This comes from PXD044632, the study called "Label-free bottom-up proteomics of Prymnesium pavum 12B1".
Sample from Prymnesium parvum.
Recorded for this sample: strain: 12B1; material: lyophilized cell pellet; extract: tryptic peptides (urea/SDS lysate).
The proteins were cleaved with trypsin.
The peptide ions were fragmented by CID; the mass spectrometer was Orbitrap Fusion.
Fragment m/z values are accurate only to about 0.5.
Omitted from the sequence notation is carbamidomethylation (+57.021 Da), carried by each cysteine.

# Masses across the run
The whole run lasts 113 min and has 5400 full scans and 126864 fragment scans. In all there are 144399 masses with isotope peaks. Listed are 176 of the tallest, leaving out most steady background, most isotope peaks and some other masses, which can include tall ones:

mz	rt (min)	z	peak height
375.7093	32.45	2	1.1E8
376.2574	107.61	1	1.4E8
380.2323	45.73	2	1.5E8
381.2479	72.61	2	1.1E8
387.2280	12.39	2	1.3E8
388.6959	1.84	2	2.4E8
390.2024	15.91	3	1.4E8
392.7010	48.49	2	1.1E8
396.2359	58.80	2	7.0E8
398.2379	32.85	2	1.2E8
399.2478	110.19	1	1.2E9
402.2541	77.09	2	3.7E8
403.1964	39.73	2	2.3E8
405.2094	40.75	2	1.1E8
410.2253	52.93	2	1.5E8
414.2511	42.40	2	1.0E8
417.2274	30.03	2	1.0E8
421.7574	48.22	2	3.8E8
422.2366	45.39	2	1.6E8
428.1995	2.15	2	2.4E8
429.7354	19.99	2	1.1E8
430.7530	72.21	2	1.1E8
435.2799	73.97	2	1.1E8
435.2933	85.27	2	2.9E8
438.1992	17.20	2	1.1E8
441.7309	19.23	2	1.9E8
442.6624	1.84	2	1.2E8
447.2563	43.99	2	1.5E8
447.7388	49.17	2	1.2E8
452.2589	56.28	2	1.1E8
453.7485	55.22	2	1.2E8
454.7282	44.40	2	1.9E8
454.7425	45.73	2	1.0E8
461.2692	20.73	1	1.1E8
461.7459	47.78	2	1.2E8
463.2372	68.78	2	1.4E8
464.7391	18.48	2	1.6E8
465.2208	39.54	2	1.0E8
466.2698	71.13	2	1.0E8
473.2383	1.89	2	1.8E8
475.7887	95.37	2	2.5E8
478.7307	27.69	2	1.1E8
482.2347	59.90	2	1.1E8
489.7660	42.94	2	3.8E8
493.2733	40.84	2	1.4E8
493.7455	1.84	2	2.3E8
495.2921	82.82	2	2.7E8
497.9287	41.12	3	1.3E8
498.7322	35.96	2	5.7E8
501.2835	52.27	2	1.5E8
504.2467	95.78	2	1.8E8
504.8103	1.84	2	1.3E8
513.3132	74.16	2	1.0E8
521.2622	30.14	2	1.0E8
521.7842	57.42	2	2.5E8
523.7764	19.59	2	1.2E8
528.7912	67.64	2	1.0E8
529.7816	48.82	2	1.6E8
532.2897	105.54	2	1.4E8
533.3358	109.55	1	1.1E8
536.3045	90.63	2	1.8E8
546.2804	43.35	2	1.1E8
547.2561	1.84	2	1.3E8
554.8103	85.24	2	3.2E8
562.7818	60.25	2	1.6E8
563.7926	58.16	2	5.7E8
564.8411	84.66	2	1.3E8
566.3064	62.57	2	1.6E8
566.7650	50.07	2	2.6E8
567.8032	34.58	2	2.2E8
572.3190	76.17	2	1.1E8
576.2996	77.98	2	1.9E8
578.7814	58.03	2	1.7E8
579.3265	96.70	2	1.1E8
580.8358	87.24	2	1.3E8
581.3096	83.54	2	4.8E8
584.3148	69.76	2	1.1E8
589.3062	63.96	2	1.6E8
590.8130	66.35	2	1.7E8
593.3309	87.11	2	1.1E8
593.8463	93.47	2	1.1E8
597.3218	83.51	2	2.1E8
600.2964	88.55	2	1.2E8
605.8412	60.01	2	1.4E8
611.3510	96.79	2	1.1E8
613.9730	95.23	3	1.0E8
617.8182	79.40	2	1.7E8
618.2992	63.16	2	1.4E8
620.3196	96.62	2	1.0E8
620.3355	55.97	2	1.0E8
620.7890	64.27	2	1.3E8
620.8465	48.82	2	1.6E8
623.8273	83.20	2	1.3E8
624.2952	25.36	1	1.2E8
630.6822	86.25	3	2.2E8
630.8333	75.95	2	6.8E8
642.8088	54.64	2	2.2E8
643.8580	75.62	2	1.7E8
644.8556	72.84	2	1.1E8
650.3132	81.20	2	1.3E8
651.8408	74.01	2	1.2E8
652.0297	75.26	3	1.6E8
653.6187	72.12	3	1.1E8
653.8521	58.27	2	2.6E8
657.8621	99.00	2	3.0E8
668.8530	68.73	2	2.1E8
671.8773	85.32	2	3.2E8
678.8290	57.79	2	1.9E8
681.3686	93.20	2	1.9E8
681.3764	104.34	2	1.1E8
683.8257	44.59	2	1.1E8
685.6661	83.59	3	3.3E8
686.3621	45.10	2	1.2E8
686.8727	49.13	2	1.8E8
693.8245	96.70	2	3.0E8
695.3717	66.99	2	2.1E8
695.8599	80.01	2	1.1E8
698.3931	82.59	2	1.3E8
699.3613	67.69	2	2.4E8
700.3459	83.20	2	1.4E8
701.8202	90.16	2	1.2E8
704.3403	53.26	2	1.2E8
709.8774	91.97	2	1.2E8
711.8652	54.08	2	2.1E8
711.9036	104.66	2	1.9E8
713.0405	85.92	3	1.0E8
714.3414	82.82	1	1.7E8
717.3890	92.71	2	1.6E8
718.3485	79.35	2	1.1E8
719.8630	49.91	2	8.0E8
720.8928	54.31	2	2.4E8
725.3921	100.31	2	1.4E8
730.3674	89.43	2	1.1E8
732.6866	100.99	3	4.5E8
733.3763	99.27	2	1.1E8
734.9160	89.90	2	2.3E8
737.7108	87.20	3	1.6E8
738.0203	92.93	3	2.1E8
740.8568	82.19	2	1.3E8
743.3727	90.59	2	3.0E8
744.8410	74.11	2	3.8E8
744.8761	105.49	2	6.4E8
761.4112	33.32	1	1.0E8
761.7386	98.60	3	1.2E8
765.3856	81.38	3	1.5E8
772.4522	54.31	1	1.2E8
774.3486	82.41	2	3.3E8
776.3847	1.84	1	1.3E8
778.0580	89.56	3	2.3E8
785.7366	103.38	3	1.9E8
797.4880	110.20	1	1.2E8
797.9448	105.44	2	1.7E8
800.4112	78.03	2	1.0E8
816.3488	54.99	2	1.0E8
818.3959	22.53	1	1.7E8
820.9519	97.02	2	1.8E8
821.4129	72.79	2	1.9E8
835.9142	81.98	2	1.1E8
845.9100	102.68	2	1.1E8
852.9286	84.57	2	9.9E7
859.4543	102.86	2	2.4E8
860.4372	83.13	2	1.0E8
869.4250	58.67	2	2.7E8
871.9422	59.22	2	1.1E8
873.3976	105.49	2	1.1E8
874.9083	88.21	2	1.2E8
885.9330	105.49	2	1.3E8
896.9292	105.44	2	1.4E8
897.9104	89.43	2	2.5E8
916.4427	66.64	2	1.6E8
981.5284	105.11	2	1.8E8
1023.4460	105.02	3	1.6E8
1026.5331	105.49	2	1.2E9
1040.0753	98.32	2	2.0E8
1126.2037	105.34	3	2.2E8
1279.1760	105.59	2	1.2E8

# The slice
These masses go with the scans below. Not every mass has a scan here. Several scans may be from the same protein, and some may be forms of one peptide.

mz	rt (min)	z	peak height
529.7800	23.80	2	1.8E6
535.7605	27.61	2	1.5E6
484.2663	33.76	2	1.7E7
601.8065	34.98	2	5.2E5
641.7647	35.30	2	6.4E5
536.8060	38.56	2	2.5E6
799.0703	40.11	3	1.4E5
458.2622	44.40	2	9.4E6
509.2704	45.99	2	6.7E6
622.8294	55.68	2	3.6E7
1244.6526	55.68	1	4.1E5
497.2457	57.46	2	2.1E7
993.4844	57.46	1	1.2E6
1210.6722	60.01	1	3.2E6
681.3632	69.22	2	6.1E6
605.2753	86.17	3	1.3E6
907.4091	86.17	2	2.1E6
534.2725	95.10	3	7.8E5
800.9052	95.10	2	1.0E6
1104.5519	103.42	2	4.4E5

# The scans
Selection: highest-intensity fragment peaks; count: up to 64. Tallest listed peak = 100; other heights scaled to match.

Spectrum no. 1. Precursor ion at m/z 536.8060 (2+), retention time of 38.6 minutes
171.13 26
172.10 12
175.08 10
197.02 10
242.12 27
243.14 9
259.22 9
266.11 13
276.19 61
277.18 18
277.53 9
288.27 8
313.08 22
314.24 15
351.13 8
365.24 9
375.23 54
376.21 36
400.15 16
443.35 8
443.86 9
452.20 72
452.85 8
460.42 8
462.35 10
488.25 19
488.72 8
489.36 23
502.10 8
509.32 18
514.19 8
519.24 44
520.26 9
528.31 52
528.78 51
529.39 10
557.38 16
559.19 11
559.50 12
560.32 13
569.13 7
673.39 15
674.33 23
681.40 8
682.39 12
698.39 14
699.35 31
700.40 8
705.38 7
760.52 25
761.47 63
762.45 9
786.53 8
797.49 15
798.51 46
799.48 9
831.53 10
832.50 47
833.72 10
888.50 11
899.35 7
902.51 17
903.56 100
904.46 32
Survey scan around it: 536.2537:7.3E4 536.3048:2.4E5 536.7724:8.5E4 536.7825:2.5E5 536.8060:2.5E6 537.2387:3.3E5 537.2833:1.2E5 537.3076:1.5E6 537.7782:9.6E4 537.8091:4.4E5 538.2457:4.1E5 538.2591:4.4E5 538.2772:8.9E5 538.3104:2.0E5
Assigned peaks: 175.08 = y1 +R, 276.19 = y2 +T, 375.23 = y3 +V, 488.25 = y4 +L, 559.50 = y5 +A, 673.39 = y6 +N, 760.52 = y7 +S, 831.53 = y8 +A, 902.51 = y9 +A, 452.20 = y9^2, 171.13 = b2 +AV, 242.12 = b3 +A, 313.08 = b4 +A, 400.15 = b5 +S, 514.19 = b6 +N, 698.39 = b8 +AL, 797.49 = b9 +V, 681.40 = b8-NH3, 528.78 = p-NH3^2
Likeliest peptide: AVAASNALVTR (99%)
Source protein: Uncharacterized protein (AB1Y20_019856, A0AB34JWD9)

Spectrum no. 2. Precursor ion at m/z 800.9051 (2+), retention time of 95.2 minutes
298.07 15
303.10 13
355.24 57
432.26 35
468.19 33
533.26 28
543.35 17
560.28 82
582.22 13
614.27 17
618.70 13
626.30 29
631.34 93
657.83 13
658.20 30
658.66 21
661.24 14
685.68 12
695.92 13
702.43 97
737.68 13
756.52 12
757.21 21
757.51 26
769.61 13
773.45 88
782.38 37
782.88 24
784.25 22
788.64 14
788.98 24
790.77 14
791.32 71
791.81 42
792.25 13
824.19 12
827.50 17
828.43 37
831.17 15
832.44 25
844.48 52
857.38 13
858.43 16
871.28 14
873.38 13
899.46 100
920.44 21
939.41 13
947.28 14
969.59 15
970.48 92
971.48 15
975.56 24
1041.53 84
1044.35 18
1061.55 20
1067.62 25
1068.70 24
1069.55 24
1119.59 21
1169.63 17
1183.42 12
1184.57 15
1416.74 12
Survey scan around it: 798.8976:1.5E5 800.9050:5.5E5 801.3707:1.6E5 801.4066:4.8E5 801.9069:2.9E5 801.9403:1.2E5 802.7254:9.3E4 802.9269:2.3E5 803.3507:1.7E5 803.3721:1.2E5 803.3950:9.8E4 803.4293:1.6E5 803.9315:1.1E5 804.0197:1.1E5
Assigned peaks: 303.10 = y2 +QR, 432.26 = y3 +E, 560.28 = y4 +Q, 631.34 = y5 +A, 702.43 = y6 +A, 773.45 = y7 +A, 844.48 = y8 +A, 975.56 = y9 +M, 1416.74 = y14, 626.30 = b7, 757.51 = b8 +M, 828.43 = b9 +A, 899.46 = b10 +A, 970.48 = b11 +A, 1041.53 = b12 +A, 1169.63 = b13 +Q, 543.35 = y4-NH3, 614.27 = y5-NH3, 791.81 = p-H2O^2, 971.48 = b11+i
Likeliest peptide: AIADLAAMAAAAQEQR (99%)
Source protein: UBA domain-containing protein (AB1Y20_004553, A0AB34IX26)

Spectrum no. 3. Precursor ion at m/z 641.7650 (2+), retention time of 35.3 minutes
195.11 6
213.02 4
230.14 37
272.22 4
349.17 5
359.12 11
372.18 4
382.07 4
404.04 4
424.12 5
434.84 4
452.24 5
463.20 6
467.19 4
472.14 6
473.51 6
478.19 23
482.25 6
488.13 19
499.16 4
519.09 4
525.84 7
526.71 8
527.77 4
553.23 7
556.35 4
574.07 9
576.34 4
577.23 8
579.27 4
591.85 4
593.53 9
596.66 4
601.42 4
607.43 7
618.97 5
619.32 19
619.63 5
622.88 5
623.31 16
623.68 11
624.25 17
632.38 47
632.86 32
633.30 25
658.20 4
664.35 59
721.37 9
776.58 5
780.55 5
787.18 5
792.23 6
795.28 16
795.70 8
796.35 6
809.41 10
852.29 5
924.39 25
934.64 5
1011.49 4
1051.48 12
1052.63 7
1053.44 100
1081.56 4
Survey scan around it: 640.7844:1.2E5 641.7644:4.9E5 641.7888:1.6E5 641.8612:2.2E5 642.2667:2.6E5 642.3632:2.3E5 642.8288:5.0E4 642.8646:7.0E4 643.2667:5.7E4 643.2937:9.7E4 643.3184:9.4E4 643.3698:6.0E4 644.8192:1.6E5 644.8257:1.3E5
Assigned peaks: 349.17 = y3 +MAK, 478.19 = y4 +E, 607.43 = y5 +E, 664.35 = y6 +G, 795.28 = y7 +M, 924.39 = y8 +E, 1053.44 = y9 +E, 230.14 = b2 +TQ, 359.12 = b3 +E, 488.13 = b4 +E, 619.32 = b5 +M, 213.02 = b2-NH3, 658.20 = b6-H2O, 787.18 = b7-H2O, 632.38 = p-H2O^2
Likeliest peptide: TQEEMGEEMAK (99%)
Source protein: UBA domain-containing protein (AB1Y20_004553, A0AB34IX26)

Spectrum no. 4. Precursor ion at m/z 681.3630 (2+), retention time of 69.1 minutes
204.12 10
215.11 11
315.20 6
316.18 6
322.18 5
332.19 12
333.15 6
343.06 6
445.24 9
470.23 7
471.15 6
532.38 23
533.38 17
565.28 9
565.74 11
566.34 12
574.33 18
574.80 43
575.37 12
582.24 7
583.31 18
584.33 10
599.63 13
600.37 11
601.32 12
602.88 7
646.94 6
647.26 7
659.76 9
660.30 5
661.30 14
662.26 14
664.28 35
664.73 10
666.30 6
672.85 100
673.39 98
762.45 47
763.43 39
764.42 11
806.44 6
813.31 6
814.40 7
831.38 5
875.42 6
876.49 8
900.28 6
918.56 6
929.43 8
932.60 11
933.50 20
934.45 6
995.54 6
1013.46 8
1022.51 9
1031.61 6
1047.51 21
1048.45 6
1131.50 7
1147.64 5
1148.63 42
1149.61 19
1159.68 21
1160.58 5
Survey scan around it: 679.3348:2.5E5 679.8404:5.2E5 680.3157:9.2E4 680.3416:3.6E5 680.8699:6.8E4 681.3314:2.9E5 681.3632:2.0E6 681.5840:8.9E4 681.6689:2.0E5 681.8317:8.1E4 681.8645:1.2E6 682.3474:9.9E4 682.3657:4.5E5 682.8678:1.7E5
Assigned peaks: 204.12 = y2 +GK, 332.19 = y3 +Q, 445.24 = y4 +L, 532.38 = y5 +S, 661.30 = y6 +E, 762.45 = y7 +T, 875.42 = y8 +L, 932.60 = y9 +G, 1147.64 = y11 +TN, 574.80 = y11^2, 215.11 = b2 +TL, 316.18 = b3 +T, 600.37 = b6 +NGL, 315.20 = y3-NH3, 470.23 = b5-NH3, 583.31 = b6-NH3, 1013.46 = b10-NH3
Likeliest peptide: TLTNGLTESLQGK (99%)
Source protein: EF-hand domain-containing protein (AB1Y20_017404, A0AB34JP99)

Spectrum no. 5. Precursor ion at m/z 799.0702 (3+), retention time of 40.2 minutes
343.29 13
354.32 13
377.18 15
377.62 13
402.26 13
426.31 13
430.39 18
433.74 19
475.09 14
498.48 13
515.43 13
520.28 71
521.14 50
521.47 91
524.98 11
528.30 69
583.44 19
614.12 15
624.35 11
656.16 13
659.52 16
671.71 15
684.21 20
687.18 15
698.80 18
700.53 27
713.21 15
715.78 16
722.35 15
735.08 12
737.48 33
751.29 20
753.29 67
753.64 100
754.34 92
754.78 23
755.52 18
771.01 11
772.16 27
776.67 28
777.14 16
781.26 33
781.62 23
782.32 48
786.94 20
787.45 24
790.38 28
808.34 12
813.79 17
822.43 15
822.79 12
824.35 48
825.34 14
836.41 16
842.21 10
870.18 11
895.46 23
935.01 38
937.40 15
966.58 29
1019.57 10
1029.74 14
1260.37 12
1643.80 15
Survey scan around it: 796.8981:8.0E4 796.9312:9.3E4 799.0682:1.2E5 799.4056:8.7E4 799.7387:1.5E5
Assigned peaks: 528.30 = y4, 656.16 = y5 +Q, 753.64 = y6 +P, 377.18 = y6^2, 824.35 = y7 +A, 895.46 = y8 +A, 966.58 = y9 +A, 684.21 = y13^2, 836.41 = y16^2 +AAY, 433.74 = b9^2, 515.43 = b10^2 +Y, 715.78 = b14^2, 751.29 = b15^2 +A, 825.34 = y7+i
Likeliest peptide: VKPAEAQAAYSGQQAAAPQPQQR (90%)
Source protein: Orc1-like AAA ATPase domain-containing protein (AB1Y20_002273, A0AB34JB87)

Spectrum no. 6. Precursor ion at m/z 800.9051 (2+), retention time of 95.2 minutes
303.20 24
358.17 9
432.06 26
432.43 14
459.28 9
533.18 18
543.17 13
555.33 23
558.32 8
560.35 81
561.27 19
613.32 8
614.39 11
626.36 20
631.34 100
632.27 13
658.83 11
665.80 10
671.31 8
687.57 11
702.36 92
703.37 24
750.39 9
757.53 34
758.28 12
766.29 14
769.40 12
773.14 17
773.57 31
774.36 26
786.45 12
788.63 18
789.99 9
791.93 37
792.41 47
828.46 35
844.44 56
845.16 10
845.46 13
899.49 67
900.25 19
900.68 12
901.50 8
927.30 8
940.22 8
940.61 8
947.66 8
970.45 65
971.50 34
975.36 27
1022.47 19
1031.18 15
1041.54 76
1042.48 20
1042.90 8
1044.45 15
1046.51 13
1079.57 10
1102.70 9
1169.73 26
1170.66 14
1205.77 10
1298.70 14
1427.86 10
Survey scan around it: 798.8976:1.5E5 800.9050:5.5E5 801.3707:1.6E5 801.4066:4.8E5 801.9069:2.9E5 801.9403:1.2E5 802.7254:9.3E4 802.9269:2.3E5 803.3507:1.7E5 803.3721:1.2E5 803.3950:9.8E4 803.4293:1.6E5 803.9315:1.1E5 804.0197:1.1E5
Same precursor as scan 2 and at about the same time. The peaks in common include scan 2's b13, y2, y4, y5, y6, y7, y8 and y9.
Assigned peaks: 303.20 = y2 +QR, 560.35 = y4 +QE, 631.34 = y5 +A, 702.36 = y6 +A, 773.57 = y7 +A, 844.44 = y8 +A, 975.36 = y9 +M, 1046.51 = y10 +A, 555.33 = b6, 626.36 = b7 +A, 757.53 = b8 +M, 828.46 = b9 +A, 899.49 = b10 +A, 970.45 = b11 +A, 1041.54 = b12 +A, 1169.73 = b13 +Q, 1298.70 = b14 +E, 613.32 = y5-H2O, 614.39 = y5-NH3, 791.93 = p-H2O^2, 561.27 = y4+i, 632.27 = y5+i, 703.37 = y6+i, 971.50 = b11+i, 1042.48 = b12+i, 1170.66 = b13+i
Likeliest peptide: AIADLAAMAAAAQEQR (99%)
Source protein: UBA domain-containing protein (AB1Y20_004553, A0AB34IX26)

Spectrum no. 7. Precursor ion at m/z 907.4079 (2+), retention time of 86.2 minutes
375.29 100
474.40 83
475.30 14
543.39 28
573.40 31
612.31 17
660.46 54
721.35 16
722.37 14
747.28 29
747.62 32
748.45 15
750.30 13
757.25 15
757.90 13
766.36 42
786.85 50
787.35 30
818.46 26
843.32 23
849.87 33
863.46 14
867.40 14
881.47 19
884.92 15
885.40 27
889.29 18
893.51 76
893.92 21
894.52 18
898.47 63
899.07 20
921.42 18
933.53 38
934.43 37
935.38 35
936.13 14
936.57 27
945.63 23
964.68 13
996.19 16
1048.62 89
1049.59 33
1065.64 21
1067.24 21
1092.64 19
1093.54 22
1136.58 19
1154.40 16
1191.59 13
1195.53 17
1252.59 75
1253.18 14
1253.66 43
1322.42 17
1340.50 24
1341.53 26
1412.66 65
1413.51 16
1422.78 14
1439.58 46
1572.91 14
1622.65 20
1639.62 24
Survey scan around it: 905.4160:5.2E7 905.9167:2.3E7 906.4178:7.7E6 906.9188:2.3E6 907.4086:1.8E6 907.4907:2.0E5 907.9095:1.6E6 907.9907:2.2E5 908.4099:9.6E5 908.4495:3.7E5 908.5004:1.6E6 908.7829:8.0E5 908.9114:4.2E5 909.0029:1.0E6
Assigned peaks: 375.29 = y3 +TVR, 474.40 = y4 +V, 573.40 = y5 +V, 660.46 = y6 +S, 747.62 = y7 +S, 818.46 = y8 +A, 933.53 = y9 +D, 1048.62 = y10 +D, 1195.53 = y11 +F, 1252.59 = y12 +G, 1412.66 = y13 +C, 786.85 = y14^2 +C, 843.32 = y15^2 +L, 766.36 = b7, 881.47 = b8 +D, 1154.40 = b11 +DAS, 1340.50 = b13 +SV, 1439.58 = b14 +V, 1639.62 = b16 +TV, 898.47 = p-H2O^2, 475.30 = y4+i, 748.45 = y7+i, 1049.59 = y10+i, 1341.53 = b13+i, 1413.51 = y13+i
Likeliest peptide: GALCCGFDDASSVVTVR (99%)
Source protein: Radial spoke head protein 9 homolog (AB1Y20_004678, A0AB34J100)

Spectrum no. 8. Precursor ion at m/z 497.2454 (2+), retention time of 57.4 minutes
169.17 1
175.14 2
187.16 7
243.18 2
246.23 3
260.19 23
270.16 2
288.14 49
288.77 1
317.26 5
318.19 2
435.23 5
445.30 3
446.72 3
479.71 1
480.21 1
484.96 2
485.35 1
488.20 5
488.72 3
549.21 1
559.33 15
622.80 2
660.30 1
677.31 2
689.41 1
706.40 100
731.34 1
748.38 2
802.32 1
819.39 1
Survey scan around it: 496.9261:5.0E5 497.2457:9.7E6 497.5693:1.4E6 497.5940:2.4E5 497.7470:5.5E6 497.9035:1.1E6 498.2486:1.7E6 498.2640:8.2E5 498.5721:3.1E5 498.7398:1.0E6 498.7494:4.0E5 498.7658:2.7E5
Assigned peaks: 175.14 = y1 +R, 246.23 = y2 +A, 317.26 = y3 +A, 445.30 = y4 +Q, 559.33 = y5 +N, 706.40 = y6 +F, 446.72 = y7^2 +W, 288.14 = b2 +TW, 435.23 = b3 +F, 677.31 = b5 +NQ, 748.38 = b6 +A, 819.39 = b7 +A, 260.19 = a2, 488.20 = p-H2O^2
Likeliest peptide: TWFNQAAR (99%)
Source protein: 60S ribosomal protein L13 (AB1Y20_017154, A0AB34IBJ8)

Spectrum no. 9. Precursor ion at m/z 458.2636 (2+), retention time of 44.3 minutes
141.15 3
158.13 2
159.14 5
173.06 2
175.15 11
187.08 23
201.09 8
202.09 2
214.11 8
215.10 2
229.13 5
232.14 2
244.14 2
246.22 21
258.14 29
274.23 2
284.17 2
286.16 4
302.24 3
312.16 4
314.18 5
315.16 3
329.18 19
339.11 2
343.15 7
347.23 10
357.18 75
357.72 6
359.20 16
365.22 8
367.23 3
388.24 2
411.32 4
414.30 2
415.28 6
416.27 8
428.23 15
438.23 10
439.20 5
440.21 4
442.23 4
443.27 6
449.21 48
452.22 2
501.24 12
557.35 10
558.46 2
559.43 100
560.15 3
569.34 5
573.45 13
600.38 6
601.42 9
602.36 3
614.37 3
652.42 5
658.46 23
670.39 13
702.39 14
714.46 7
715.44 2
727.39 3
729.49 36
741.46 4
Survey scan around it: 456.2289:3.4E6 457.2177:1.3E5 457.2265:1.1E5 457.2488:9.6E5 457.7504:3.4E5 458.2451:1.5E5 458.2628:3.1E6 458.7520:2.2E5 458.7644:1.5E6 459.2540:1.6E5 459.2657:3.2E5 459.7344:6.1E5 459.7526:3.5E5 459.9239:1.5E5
Assigned peaks: 175.15 = y1 +R, 246.22 = y2 +A, 359.20 = y3 +L, 559.43 = y5 +VT, 658.46 = y6 +V, 729.49 = y7 +A, 365.22 = y7^2, 187.08 = b2 +GE, 258.14 = b3 +A, 357.18 = b4 +V, 557.35 = b6 +VT, 670.39 = b7 +L, 741.46 = b8 +A, 158.13 = y1-NH3, 229.13 = y2-NH3, 443.27 = y4-NH3, 339.11 = b4-H2O, 438.23 = b5-H2O, 652.42 = b7-H2O, 159.14 = a2, 329.18 = a4, 428.23 = a5, 449.21 = p-H2O^2, 558.46 = b6+i
Likeliest peptide: GEAVVTLAR (99%)
Source protein: NAD(P)-binding domain-containing protein (AB1Y20_022164, A0AB34JHZ1)

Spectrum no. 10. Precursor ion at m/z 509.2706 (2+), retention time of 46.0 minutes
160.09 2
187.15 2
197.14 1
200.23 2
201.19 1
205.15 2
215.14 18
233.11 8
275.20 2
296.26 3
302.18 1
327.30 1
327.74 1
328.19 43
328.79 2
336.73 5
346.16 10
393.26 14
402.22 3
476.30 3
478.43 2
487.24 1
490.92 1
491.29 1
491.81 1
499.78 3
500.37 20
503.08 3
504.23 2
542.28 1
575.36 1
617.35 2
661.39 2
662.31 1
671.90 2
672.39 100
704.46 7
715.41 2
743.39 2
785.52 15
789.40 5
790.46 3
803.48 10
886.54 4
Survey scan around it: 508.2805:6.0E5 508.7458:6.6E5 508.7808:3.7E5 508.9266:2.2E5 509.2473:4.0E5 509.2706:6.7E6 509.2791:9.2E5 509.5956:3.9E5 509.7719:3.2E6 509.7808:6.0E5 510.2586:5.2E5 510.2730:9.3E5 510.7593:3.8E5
Assigned peaks: 275.20 = y3 +GAK, 476.30 = y6 +GSG, 672.39 = y8 +PV, 336.73 = y8^2, 785.52 = y9 +I, 393.26 = y9^2, 886.54 = y10 +T, 233.11 = b2 +MT, 346.16 = b3 +I, 402.22 = y5-NH3, 215.14 = b2-H2O, 328.19 = b3-H2O, 205.15 = a2, 500.37 = p-H2O^2
Likeliest peptide: MTIPVGSGGAK (99%)
Source protein: NAD(P)-binding domain-containing protein (AB1Y20_022164, A0AB34JHZ1)

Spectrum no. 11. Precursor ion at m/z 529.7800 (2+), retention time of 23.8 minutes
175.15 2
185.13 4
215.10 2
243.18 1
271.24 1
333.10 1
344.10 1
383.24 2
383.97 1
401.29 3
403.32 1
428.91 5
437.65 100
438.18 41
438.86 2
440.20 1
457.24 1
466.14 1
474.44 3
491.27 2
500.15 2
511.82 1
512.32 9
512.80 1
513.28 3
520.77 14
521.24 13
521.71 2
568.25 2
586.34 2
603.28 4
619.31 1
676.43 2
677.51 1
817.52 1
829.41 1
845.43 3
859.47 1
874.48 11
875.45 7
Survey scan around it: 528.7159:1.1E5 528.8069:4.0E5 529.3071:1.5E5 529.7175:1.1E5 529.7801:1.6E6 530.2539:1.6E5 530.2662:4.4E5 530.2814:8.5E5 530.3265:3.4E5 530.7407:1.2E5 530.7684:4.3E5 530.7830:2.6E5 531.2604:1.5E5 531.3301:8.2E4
Assigned peaks: 676.43 = y7, 874.48 = y9 +PT, 437.65 = y9^2, 185.13 = b2 +AL, 428.91 = y9-H2O^2, 520.77 = p-H2O^2, 677.51 = y7+i, 875.45 = y9+i
Likeliest peptide: ALPTGQGTTGR (99%)
Source protein: UBA domain-containing protein (AB1Y20_004553, A0AB34IX26)

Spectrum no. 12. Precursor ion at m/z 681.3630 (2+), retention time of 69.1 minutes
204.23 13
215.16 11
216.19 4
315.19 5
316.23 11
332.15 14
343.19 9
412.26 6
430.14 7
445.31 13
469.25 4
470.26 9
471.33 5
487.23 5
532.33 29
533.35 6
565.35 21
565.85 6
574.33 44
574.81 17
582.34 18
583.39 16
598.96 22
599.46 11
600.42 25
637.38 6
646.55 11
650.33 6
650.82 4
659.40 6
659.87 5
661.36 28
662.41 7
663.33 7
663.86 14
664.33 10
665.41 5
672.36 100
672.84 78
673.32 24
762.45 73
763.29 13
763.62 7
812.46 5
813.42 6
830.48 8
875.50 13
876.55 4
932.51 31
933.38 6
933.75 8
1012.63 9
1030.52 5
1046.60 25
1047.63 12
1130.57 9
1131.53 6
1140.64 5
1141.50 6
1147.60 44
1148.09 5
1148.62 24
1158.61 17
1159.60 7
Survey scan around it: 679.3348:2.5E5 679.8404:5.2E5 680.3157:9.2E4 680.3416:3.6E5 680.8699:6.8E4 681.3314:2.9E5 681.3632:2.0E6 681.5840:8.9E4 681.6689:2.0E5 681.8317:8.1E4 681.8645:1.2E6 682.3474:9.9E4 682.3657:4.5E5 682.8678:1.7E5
Same precursor as scan 4 and at about the same time. The peaks in common include that scan's y4, y5, y6, y7, y8, y9, y11 and y11^2.
Assigned peaks: 204.23 = y2 +GK, 332.15 = y3 +Q, 445.31 = y4 +L, 532.33 = y5 +S, 661.36 = y6 +E, 762.45 = y7 +T, 875.50 = y8 +L, 932.51 = y9 +G, 1046.60 = y10 +N, 1147.60 = y11 +T, 574.33 = y11^2, 215.16 = b2 +TL, 316.23 = b3 +T, 430.14 = b4 +N, 487.23 = b5 +G, 600.42 = b6 +L, 830.48 = b8 +TE, 1030.52 = b10 +SL, 1158.61 = b11 +Q, 315.19 = y3-NH3, 1130.57 = y11-NH3, 565.35 = y11-H2O^2, 412.26 = b4-H2O, 469.25 = b5-H2O, 470.26 = b5-NH3, 582.34 = b6-H2O, 812.46 = b8-H2O, 813.42 = b8-NH3, 1012.63 = b10-H2O, 1140.64 = b11-H2O, 1141.50 = b11-NH3, 672.36 = p-H2O^2, 533.35 = y5+i, 662.41 = y6+i, 763.29 = y7+i, 876.55 = y8+i, 933.38 = y9+i, 1047.63 = y10+i, 1131.53 = y11-NH3+i, 1159.60 = b11+i
Likeliest peptide: TLTNGLTESLQGK (99%)
Source protein: EF-hand domain-containing protein (AB1Y20_017404, A0AB34JP99)

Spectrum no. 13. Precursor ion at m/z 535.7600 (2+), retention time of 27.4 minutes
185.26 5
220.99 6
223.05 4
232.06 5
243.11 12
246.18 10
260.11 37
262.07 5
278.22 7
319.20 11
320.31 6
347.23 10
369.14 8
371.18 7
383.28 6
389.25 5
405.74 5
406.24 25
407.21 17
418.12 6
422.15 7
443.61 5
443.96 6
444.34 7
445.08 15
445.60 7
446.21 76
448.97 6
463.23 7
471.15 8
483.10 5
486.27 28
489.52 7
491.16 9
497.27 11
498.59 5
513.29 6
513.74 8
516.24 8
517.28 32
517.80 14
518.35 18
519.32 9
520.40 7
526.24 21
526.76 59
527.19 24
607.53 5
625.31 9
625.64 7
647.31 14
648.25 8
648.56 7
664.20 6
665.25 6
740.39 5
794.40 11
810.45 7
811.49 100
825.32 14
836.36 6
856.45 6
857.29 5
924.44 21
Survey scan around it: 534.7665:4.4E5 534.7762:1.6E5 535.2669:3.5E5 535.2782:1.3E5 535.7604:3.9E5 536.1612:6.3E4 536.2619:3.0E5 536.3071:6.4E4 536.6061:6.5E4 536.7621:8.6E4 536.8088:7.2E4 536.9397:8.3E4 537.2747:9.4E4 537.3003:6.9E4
Assigned peaks: 246.18 = y2 +VK, 383.28 = y3 +H, 497.27 = y4 +N, 625.31 = y5 +Q, 811.49 = y6 +W, 406.24 = y6^2, 486.27 = y7^2 +C, 260.11 = b2 +VC, 446.21 = b3 +W, 825.32 = b6 +QNH, 924.44 = b7 +V, 794.40 = y6-NH3, 243.11 = b2-NH3, 232.06 = a2, 418.12 = a3, 526.76 = p-H2O^2
Likeliest peptide: VCWQNHVK (99%)
Source protein: 60S ribosomal protein L13 (AB1Y20_017154, A0AB34IBJ8)

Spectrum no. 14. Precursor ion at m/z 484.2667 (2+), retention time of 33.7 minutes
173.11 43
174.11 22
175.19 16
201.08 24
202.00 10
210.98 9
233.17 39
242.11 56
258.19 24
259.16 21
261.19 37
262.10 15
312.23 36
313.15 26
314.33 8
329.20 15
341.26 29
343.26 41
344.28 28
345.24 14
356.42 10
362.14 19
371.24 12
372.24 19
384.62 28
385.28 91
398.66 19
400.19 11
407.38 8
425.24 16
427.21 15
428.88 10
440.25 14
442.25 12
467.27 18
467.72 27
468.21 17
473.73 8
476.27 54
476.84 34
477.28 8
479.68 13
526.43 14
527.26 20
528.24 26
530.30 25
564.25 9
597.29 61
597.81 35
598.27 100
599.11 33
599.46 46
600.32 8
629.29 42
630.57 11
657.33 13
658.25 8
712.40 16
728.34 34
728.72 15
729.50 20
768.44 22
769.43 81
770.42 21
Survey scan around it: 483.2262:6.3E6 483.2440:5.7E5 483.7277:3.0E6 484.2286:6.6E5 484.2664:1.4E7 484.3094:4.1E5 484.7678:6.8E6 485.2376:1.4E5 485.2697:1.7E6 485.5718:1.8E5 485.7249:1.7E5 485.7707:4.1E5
Assigned peaks: 312.23 = y2 +HR, 427.21 = y3 +D, 526.43 = y4 +V, 597.29 = y5 +A, 201.08 = b2 +SI, 258.19 = b3 +G, 371.24 = b4 +I, 442.25 = b5 +A, 173.11 = a2
Likeliest peptide: SIGIAVDHR (90%)
Source protein: 60S ribosomal protein L13 (AB1Y20_017154, A0AB34IBJ8)

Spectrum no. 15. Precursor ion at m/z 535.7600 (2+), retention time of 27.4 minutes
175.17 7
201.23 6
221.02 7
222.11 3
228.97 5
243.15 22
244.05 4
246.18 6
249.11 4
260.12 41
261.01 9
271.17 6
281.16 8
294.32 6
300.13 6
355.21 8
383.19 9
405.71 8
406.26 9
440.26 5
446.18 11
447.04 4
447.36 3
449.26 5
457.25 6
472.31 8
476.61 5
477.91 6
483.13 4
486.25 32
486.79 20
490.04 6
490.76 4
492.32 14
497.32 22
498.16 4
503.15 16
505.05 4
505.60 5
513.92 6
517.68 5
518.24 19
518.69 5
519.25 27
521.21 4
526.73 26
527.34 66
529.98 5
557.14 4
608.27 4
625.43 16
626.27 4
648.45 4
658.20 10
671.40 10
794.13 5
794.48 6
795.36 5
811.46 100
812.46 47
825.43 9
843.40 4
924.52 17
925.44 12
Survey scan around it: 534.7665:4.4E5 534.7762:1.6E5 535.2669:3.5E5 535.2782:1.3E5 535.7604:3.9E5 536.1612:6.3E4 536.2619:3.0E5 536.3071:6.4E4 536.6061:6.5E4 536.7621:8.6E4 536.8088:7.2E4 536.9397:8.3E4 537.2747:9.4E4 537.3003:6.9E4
The same precursor as scan 13 and at about the same time. Recurring here: scan 13's b7, y2, y3, y4, y5, y6, y6^2 and y7^2.
Assigned peaks: 246.18 = y2 +VK, 383.19 = y3 +H, 497.32 = y4 +N, 625.43 = y5 +Q, 811.46 = y6 +W, 406.26 = y6^2, 486.25 = y7^2 +C, 260.12 = b2 +VC, 446.18 = b3 +W, 825.43 = b6 +QNH, 924.52 = b7 +V, 794.48 = y6-NH3, 243.15 = b2-NH3, 526.73 = p-H2O^2, 447.04 = b3+i, 498.16 = y4+i, 626.27 = y5+i, 812.46 = y6+i, 925.44 = b7+i
Likeliest peptide: VCWQNHVK (99%)
Source protein: 60S ribosomal protein L13 (AB1Y20_017154, A0AB34IBJ8)

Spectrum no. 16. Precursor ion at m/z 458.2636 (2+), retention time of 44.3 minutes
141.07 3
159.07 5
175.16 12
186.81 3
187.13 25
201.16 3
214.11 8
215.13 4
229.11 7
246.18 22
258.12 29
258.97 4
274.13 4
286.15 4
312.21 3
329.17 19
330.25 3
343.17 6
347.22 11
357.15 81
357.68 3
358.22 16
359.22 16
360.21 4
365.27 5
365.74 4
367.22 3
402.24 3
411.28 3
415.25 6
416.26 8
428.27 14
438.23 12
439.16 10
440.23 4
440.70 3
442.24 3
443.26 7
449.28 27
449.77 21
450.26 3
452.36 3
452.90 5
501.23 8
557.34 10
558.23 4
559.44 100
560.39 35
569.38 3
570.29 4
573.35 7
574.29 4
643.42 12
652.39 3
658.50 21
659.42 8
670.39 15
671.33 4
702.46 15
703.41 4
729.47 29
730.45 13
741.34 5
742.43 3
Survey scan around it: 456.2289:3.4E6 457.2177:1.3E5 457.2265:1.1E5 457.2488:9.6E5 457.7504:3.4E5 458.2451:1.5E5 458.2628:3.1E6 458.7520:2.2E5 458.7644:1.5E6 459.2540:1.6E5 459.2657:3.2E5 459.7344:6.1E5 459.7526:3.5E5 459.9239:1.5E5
The same precursor as scan 9 and at about the same time. Recurring here: that scan's b7, y1, y2, y3, y5, y6, y7 and y7^2.
Assigned peaks: 175.16 = y1 +R, 246.18 = y2 +A, 359.22 = y3 +L, 559.44 = y5 +VT, 658.50 = y6 +V, 729.47 = y7 +A, 365.27 = y7^2, 187.13 = b2 +GE, 258.12 = b3 +A, 357.15 = b4 +V, 557.34 = b6 +VT, 670.39 = b7 +L, 229.11 = y2-NH3, 442.24 = y4-H2O, 443.26 = y4-NH3, 438.23 = b5-H2O, 652.39 = b7-H2O, 159.07 = a2, 329.17 = a4, 428.27 = a5, 449.28 = p-H2O^2, 360.21 = y3+i, 558.23 = b6+i, 560.39 = y5+i, 659.42 = y6+i, 671.33 = b7+i, 730.45 = y7+i
Likeliest peptide: GEAVVTLAR (99%)
Source protein: NAD(P)-binding domain-containing protein (AB1Y20_022164, A0AB34JHZ1)

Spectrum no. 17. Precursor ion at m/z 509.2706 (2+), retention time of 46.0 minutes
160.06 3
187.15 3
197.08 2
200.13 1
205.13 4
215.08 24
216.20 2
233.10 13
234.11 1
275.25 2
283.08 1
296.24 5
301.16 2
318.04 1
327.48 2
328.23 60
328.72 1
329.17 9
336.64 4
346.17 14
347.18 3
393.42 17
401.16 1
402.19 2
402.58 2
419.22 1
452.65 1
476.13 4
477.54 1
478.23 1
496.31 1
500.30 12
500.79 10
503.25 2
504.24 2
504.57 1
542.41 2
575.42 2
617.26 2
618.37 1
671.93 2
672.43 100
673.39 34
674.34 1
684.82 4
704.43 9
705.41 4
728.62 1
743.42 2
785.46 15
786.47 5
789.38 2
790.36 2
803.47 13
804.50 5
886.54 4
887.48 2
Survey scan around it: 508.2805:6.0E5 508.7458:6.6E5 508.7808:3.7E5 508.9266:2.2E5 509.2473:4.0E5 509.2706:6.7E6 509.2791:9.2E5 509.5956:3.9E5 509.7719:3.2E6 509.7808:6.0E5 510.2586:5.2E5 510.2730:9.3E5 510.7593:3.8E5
Same precursor as scan 10 and at about the same time. The peaks in common include scan 10's b2, b3, y6, y8, y8^2, y9, y9^2 and y10.
Assigned peaks: 476.13 = y6, 672.43 = y8 +PV, 336.64 = y8^2, 785.46 = y9 +I, 393.42 = y9^2, 886.54 = y10 +T, 233.10 = b2 +MT, 346.17 = b3 +I, 215.08 = b2-H2O, 328.23 = b3-H2O, 205.13 = a2, 500.30 = p-H2O^2, 673.39 = y8+i, 786.47 = y9+i, 887.48 = y10+i
Likeliest peptide: MTIPVGSGGAK (99%)
Source protein: NAD(P)-binding domain-containing protein (AB1Y20_022164, A0AB34JHZ1)

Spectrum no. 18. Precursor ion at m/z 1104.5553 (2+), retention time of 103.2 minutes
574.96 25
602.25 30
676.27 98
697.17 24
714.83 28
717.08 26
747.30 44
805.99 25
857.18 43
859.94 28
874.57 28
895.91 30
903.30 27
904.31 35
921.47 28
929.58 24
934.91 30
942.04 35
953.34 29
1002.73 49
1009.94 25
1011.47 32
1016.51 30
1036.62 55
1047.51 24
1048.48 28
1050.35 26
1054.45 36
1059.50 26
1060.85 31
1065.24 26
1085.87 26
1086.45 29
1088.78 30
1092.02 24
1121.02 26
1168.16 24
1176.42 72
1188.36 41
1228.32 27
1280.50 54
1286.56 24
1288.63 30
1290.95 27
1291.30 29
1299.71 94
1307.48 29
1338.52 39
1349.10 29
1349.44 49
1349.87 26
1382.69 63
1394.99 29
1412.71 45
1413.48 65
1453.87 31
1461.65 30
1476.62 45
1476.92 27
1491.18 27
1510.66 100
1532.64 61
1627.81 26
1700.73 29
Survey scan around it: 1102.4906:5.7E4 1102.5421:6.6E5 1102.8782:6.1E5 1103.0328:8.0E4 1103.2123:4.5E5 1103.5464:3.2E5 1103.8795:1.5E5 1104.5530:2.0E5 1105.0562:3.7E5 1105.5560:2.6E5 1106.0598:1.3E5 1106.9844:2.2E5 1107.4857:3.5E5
Assigned peaks: 676.27 = y5, 747.30 = y6 +A, 1382.69 = y12, 1453.87 = y13 +A, 1510.66 = y14 +G, 1461.65 = b15, 1532.64 = b16 +A, 1307.48 = y11-H2O
Likeliest peptide: IAVVTTIGAGDSM[+15.9949]TQAPWAFR (90%)
Source protein: NAD(P)-binding domain-containing protein (AB1Y20_022164, A0AB34JHZ1)

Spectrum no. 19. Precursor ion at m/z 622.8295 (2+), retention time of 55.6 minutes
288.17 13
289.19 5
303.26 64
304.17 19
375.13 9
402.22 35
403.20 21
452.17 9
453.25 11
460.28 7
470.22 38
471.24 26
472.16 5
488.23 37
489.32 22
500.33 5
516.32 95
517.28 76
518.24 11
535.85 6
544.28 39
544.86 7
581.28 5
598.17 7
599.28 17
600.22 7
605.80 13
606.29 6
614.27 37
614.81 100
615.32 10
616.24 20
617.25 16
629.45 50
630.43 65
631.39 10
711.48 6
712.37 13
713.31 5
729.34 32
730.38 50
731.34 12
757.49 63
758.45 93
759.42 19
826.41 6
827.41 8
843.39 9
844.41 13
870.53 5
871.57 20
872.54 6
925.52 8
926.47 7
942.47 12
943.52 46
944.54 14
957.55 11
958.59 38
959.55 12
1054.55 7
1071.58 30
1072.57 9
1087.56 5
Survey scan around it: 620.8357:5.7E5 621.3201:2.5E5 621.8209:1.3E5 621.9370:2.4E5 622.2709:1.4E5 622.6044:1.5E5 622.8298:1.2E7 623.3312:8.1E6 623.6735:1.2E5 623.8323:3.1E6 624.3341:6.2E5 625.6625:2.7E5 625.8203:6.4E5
Assigned peaks: 303.26 = y2 +QR, 402.22 = y3 +V, 516.32 = y4 +N, 629.45 = y5 +L, 757.49 = y6 +Q, 870.53 = y7 +L, 957.55 = y8 +S, 544.28 = y9^2 +E, 288.17 = b3 +SAE, 375.13 = b4 +S, 488.23 = b5 +L, 616.24 = b6 +Q, 729.34 = b7 +L, 843.39 = b8 +N, 942.47 = b9 +V, 470.22 = b5-H2O, 598.17 = b6-H2O, 599.28 = b6-NH3, 711.48 = b7-H2O, 712.37 = b7-NH3, 826.41 = b8-NH3, 925.52 = b9-NH3, 460.28 = a5, 614.81 = p-NH3^2, 600.22 = b6-NH3+i, 713.31 = b7-NH3+i
Likeliest peptide: SAESLQLNVQR (99%)
Source protein: 60S ribosomal protein L13 (AB1Y20_017154, A0AB34IBJ8)

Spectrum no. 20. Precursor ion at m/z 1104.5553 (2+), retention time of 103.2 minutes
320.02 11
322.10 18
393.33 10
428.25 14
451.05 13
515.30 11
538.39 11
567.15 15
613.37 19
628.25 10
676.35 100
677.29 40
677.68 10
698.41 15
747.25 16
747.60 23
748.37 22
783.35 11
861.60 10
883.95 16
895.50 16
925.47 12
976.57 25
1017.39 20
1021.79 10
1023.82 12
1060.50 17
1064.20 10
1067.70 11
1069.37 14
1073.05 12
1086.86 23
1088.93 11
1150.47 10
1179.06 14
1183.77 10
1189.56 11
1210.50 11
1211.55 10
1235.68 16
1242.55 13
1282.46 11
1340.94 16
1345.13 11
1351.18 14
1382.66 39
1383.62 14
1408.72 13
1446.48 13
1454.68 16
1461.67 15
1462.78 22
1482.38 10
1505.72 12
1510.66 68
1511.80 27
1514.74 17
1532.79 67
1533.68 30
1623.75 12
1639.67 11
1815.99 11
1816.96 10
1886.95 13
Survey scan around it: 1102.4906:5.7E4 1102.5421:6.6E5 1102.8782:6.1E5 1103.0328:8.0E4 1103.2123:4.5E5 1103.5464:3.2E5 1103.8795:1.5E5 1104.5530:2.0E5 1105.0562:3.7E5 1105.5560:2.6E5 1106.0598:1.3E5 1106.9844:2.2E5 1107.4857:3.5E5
The same precursor as scan 18 and at about the same time. The peaks in common include that scan's b15, b16, y5, y6, y12 and y14.
Assigned peaks: 322.10 = y2 +FR, 393.33 = y3 +A, 676.35 = y5 +PW, 747.25 = y6 +A, 976.57 = y8 +TQ, 1210.50 = y10 +SM[+15.9949], 1382.66 = y12 +GD, 1510.66 = y14 +GA, 1623.75 = y15 +I, 698.41 = b7, 1461.67 = b15, 1532.79 = b16 +A, 1815.99 = b18 +PW, 1886.95 = b19 +A, 1514.74 = b16-H2O, 677.29 = y5+i, 1211.55 = y10+i, 1383.62 = y12+i, 1511.80 = y14+i, 1533.68 = b16+i, 1816.96 = b18+i
Likeliest peptide: IAVVTTIGAGDSM[+15.9949]TQAPWAFR (99%)
Source protein: NAD(P)-binding domain-containing protein (AB1Y20_022164, A0AB34JHZ1)

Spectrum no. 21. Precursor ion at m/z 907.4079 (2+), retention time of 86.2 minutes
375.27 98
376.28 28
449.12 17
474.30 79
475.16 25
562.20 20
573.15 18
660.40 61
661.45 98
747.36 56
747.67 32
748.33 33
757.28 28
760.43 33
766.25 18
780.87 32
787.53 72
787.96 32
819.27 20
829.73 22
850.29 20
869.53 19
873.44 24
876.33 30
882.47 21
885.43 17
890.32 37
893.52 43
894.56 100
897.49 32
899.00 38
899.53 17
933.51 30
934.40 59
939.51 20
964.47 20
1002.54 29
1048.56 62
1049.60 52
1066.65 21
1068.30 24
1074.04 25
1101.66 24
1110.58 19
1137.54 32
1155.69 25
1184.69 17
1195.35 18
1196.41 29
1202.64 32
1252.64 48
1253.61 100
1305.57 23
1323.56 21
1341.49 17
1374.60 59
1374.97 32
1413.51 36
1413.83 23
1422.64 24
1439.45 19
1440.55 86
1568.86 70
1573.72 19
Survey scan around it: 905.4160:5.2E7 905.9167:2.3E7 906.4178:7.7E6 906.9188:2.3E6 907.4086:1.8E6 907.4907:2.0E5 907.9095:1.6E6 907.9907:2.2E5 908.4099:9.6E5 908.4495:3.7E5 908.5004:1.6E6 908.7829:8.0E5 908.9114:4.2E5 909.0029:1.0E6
The same precursor as scan 7 and at about the same time. The peaks in common include scan 7's b7, y3, y4, y6, y7, y9, y10 and y12.
Assigned peaks: 375.27 = y3 +TVR, 474.30 = y4 +V, 660.40 = y6 +SV, 747.36 = y7 +S, 933.51 = y9 +DA, 1048.56 = y10 +D, 1252.64 = y12 +GF, 562.20 = b5, 766.25 = b7 +GF, 376.28 = y3+i, 475.16 = y4+i, 1049.60 = y10+i
Likeliest peptide: GALCCGFDDASSVVTVR (99%)
Source protein: Radial spoke head protein 9 homolog (AB1Y20_004678, A0AB34J100)

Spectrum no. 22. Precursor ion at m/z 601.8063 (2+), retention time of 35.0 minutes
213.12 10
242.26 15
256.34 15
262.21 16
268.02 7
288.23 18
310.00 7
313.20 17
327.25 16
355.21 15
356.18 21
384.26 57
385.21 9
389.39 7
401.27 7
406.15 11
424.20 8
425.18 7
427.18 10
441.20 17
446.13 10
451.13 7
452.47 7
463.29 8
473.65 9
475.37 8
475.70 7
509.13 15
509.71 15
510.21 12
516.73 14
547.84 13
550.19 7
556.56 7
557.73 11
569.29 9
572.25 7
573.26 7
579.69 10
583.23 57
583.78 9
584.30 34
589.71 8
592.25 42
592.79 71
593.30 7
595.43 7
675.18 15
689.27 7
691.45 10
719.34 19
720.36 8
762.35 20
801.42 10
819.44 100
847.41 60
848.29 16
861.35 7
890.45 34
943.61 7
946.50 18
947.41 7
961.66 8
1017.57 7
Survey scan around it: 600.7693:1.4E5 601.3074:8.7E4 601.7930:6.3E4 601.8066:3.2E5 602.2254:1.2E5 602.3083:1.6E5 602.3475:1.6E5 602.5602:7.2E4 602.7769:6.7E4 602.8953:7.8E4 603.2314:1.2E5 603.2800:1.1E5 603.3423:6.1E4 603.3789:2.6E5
Assigned peaks: 288.23 = y2 +IR, 389.39 = y3 +T, 762.35 = y7, 819.44 = y8 +G, 890.45 = y9 +A, 516.73 = y11^2 +AA, 573.26 = y12^2 +L, 242.26 = b3 +GLA, 313.20 = b4 +A, 384.26 = b5 +A, 441.20 = b6 +G, 801.42 = y8-H2O, 401.27 = y8-H2O^2, 943.61 = y10-H2O, 424.20 = b6-NH3, 356.18 = a5, 592.79 = p-H2O^2, 385.21 = b5+i
Likeliest peptide: GLAAAGSNDGTIR (99%)
Source protein: Uncharacterized protein (AB1Y20_019321, A0AB34JTZ9)

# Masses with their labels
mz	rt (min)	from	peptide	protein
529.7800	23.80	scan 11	ALPTGQGTTGR	UBA domain-containing protein (A0AB34IX26)
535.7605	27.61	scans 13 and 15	VCWQNHVK	60S ribosomal protein L13 (A0AB34IBJ8)
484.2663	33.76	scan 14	SIGIAVDHR	60S ribosomal protein L13 (A0AB34IBJ8)
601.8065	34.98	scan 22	GLAAAGSNDGTIR	Uncharacterized protein (A0AB34JTZ9)
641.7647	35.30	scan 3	TQEEMGEEMAK	UBA domain-containing protein (A0AB34IX26)
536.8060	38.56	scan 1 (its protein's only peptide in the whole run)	AVAASNALVTR	Uncharacterized protein (A0AB34JWD9) (rests on one peptide)
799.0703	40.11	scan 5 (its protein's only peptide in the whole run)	VKPAEAQAAYSGQQAAAPQPQQR	Orc1-like AAA ATPase domain-containing protein (A0AB34JB87) (rests on one peptide)
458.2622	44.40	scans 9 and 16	GEAVVTLAR	NAD(P)-binding domain-containing protein (A0AB34JHZ1)
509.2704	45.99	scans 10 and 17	MTIPVGSGGAK	NAD(P)-binding domain-containing protein (A0AB34JHZ1)
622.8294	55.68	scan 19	SAESLQLNVQR	60S ribosomal protein L13 (A0AB34IBJ8)
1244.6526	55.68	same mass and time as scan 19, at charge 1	SAESLQLNVQR	60S ribosomal protein L13 (A0AB34IBJ8)
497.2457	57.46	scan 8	TWFNQAAR	60S ribosomal protein L13 (A0AB34IBJ8)
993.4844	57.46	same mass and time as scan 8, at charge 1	TWFNQAAR	60S ribosomal protein L13 (A0AB34IBJ8)
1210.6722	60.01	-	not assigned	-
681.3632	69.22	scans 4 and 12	TLTNGLTESLQGK	EF-hand domain-containing protein (A0AB34JP99)
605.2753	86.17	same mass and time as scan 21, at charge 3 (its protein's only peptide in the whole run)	GALCCGFDDASSVVTVR	Radial spoke head protein 9 homolog (A0AB34J100) (rests on one peptide)
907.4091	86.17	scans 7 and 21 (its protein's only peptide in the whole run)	GALCCGFDDASSVVTVR	Radial spoke head protein 9 homolog (A0AB34J100) (rests on one peptide)
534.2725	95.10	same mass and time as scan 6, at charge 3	AIADLAAMAAAAQEQR	UBA domain-containing protein (A0AB34IX26)
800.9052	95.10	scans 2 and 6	AIADLAAMAAAAQEQR	UBA domain-containing protein (A0AB34IX26)
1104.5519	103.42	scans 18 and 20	IAVVTTIGAGDSM[+15.9949]TQAPWAFR	NAD(P)-binding domain-containing protein (A0AB34JHZ1)

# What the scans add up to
- Scans 2, 3, 6 and 11: 3 peptides of UBA domain-containing protein (AB1Y20_004553, A0AB34IX26). These scans cover residues 185-195, 438-453 and 503-513 of its 518 residues.
- Scans 8, 13, 14, 15 and 19: 4 peptides of 60S ribosomal protein L13 (AB1Y20_017154, A0AB34IBJ8). These scans cover residues 16-31, 93-101 and 106-116 of its 207 residues.
- Scans 9, 10, 16, 17, 18 and 20: 3 peptides of NAD(P)-binding domain-containing protein (AB1Y20_022164, A0AB34JHZ1). These scans cover residues 62-70, 75-85 and 155-175 of its 283 residues.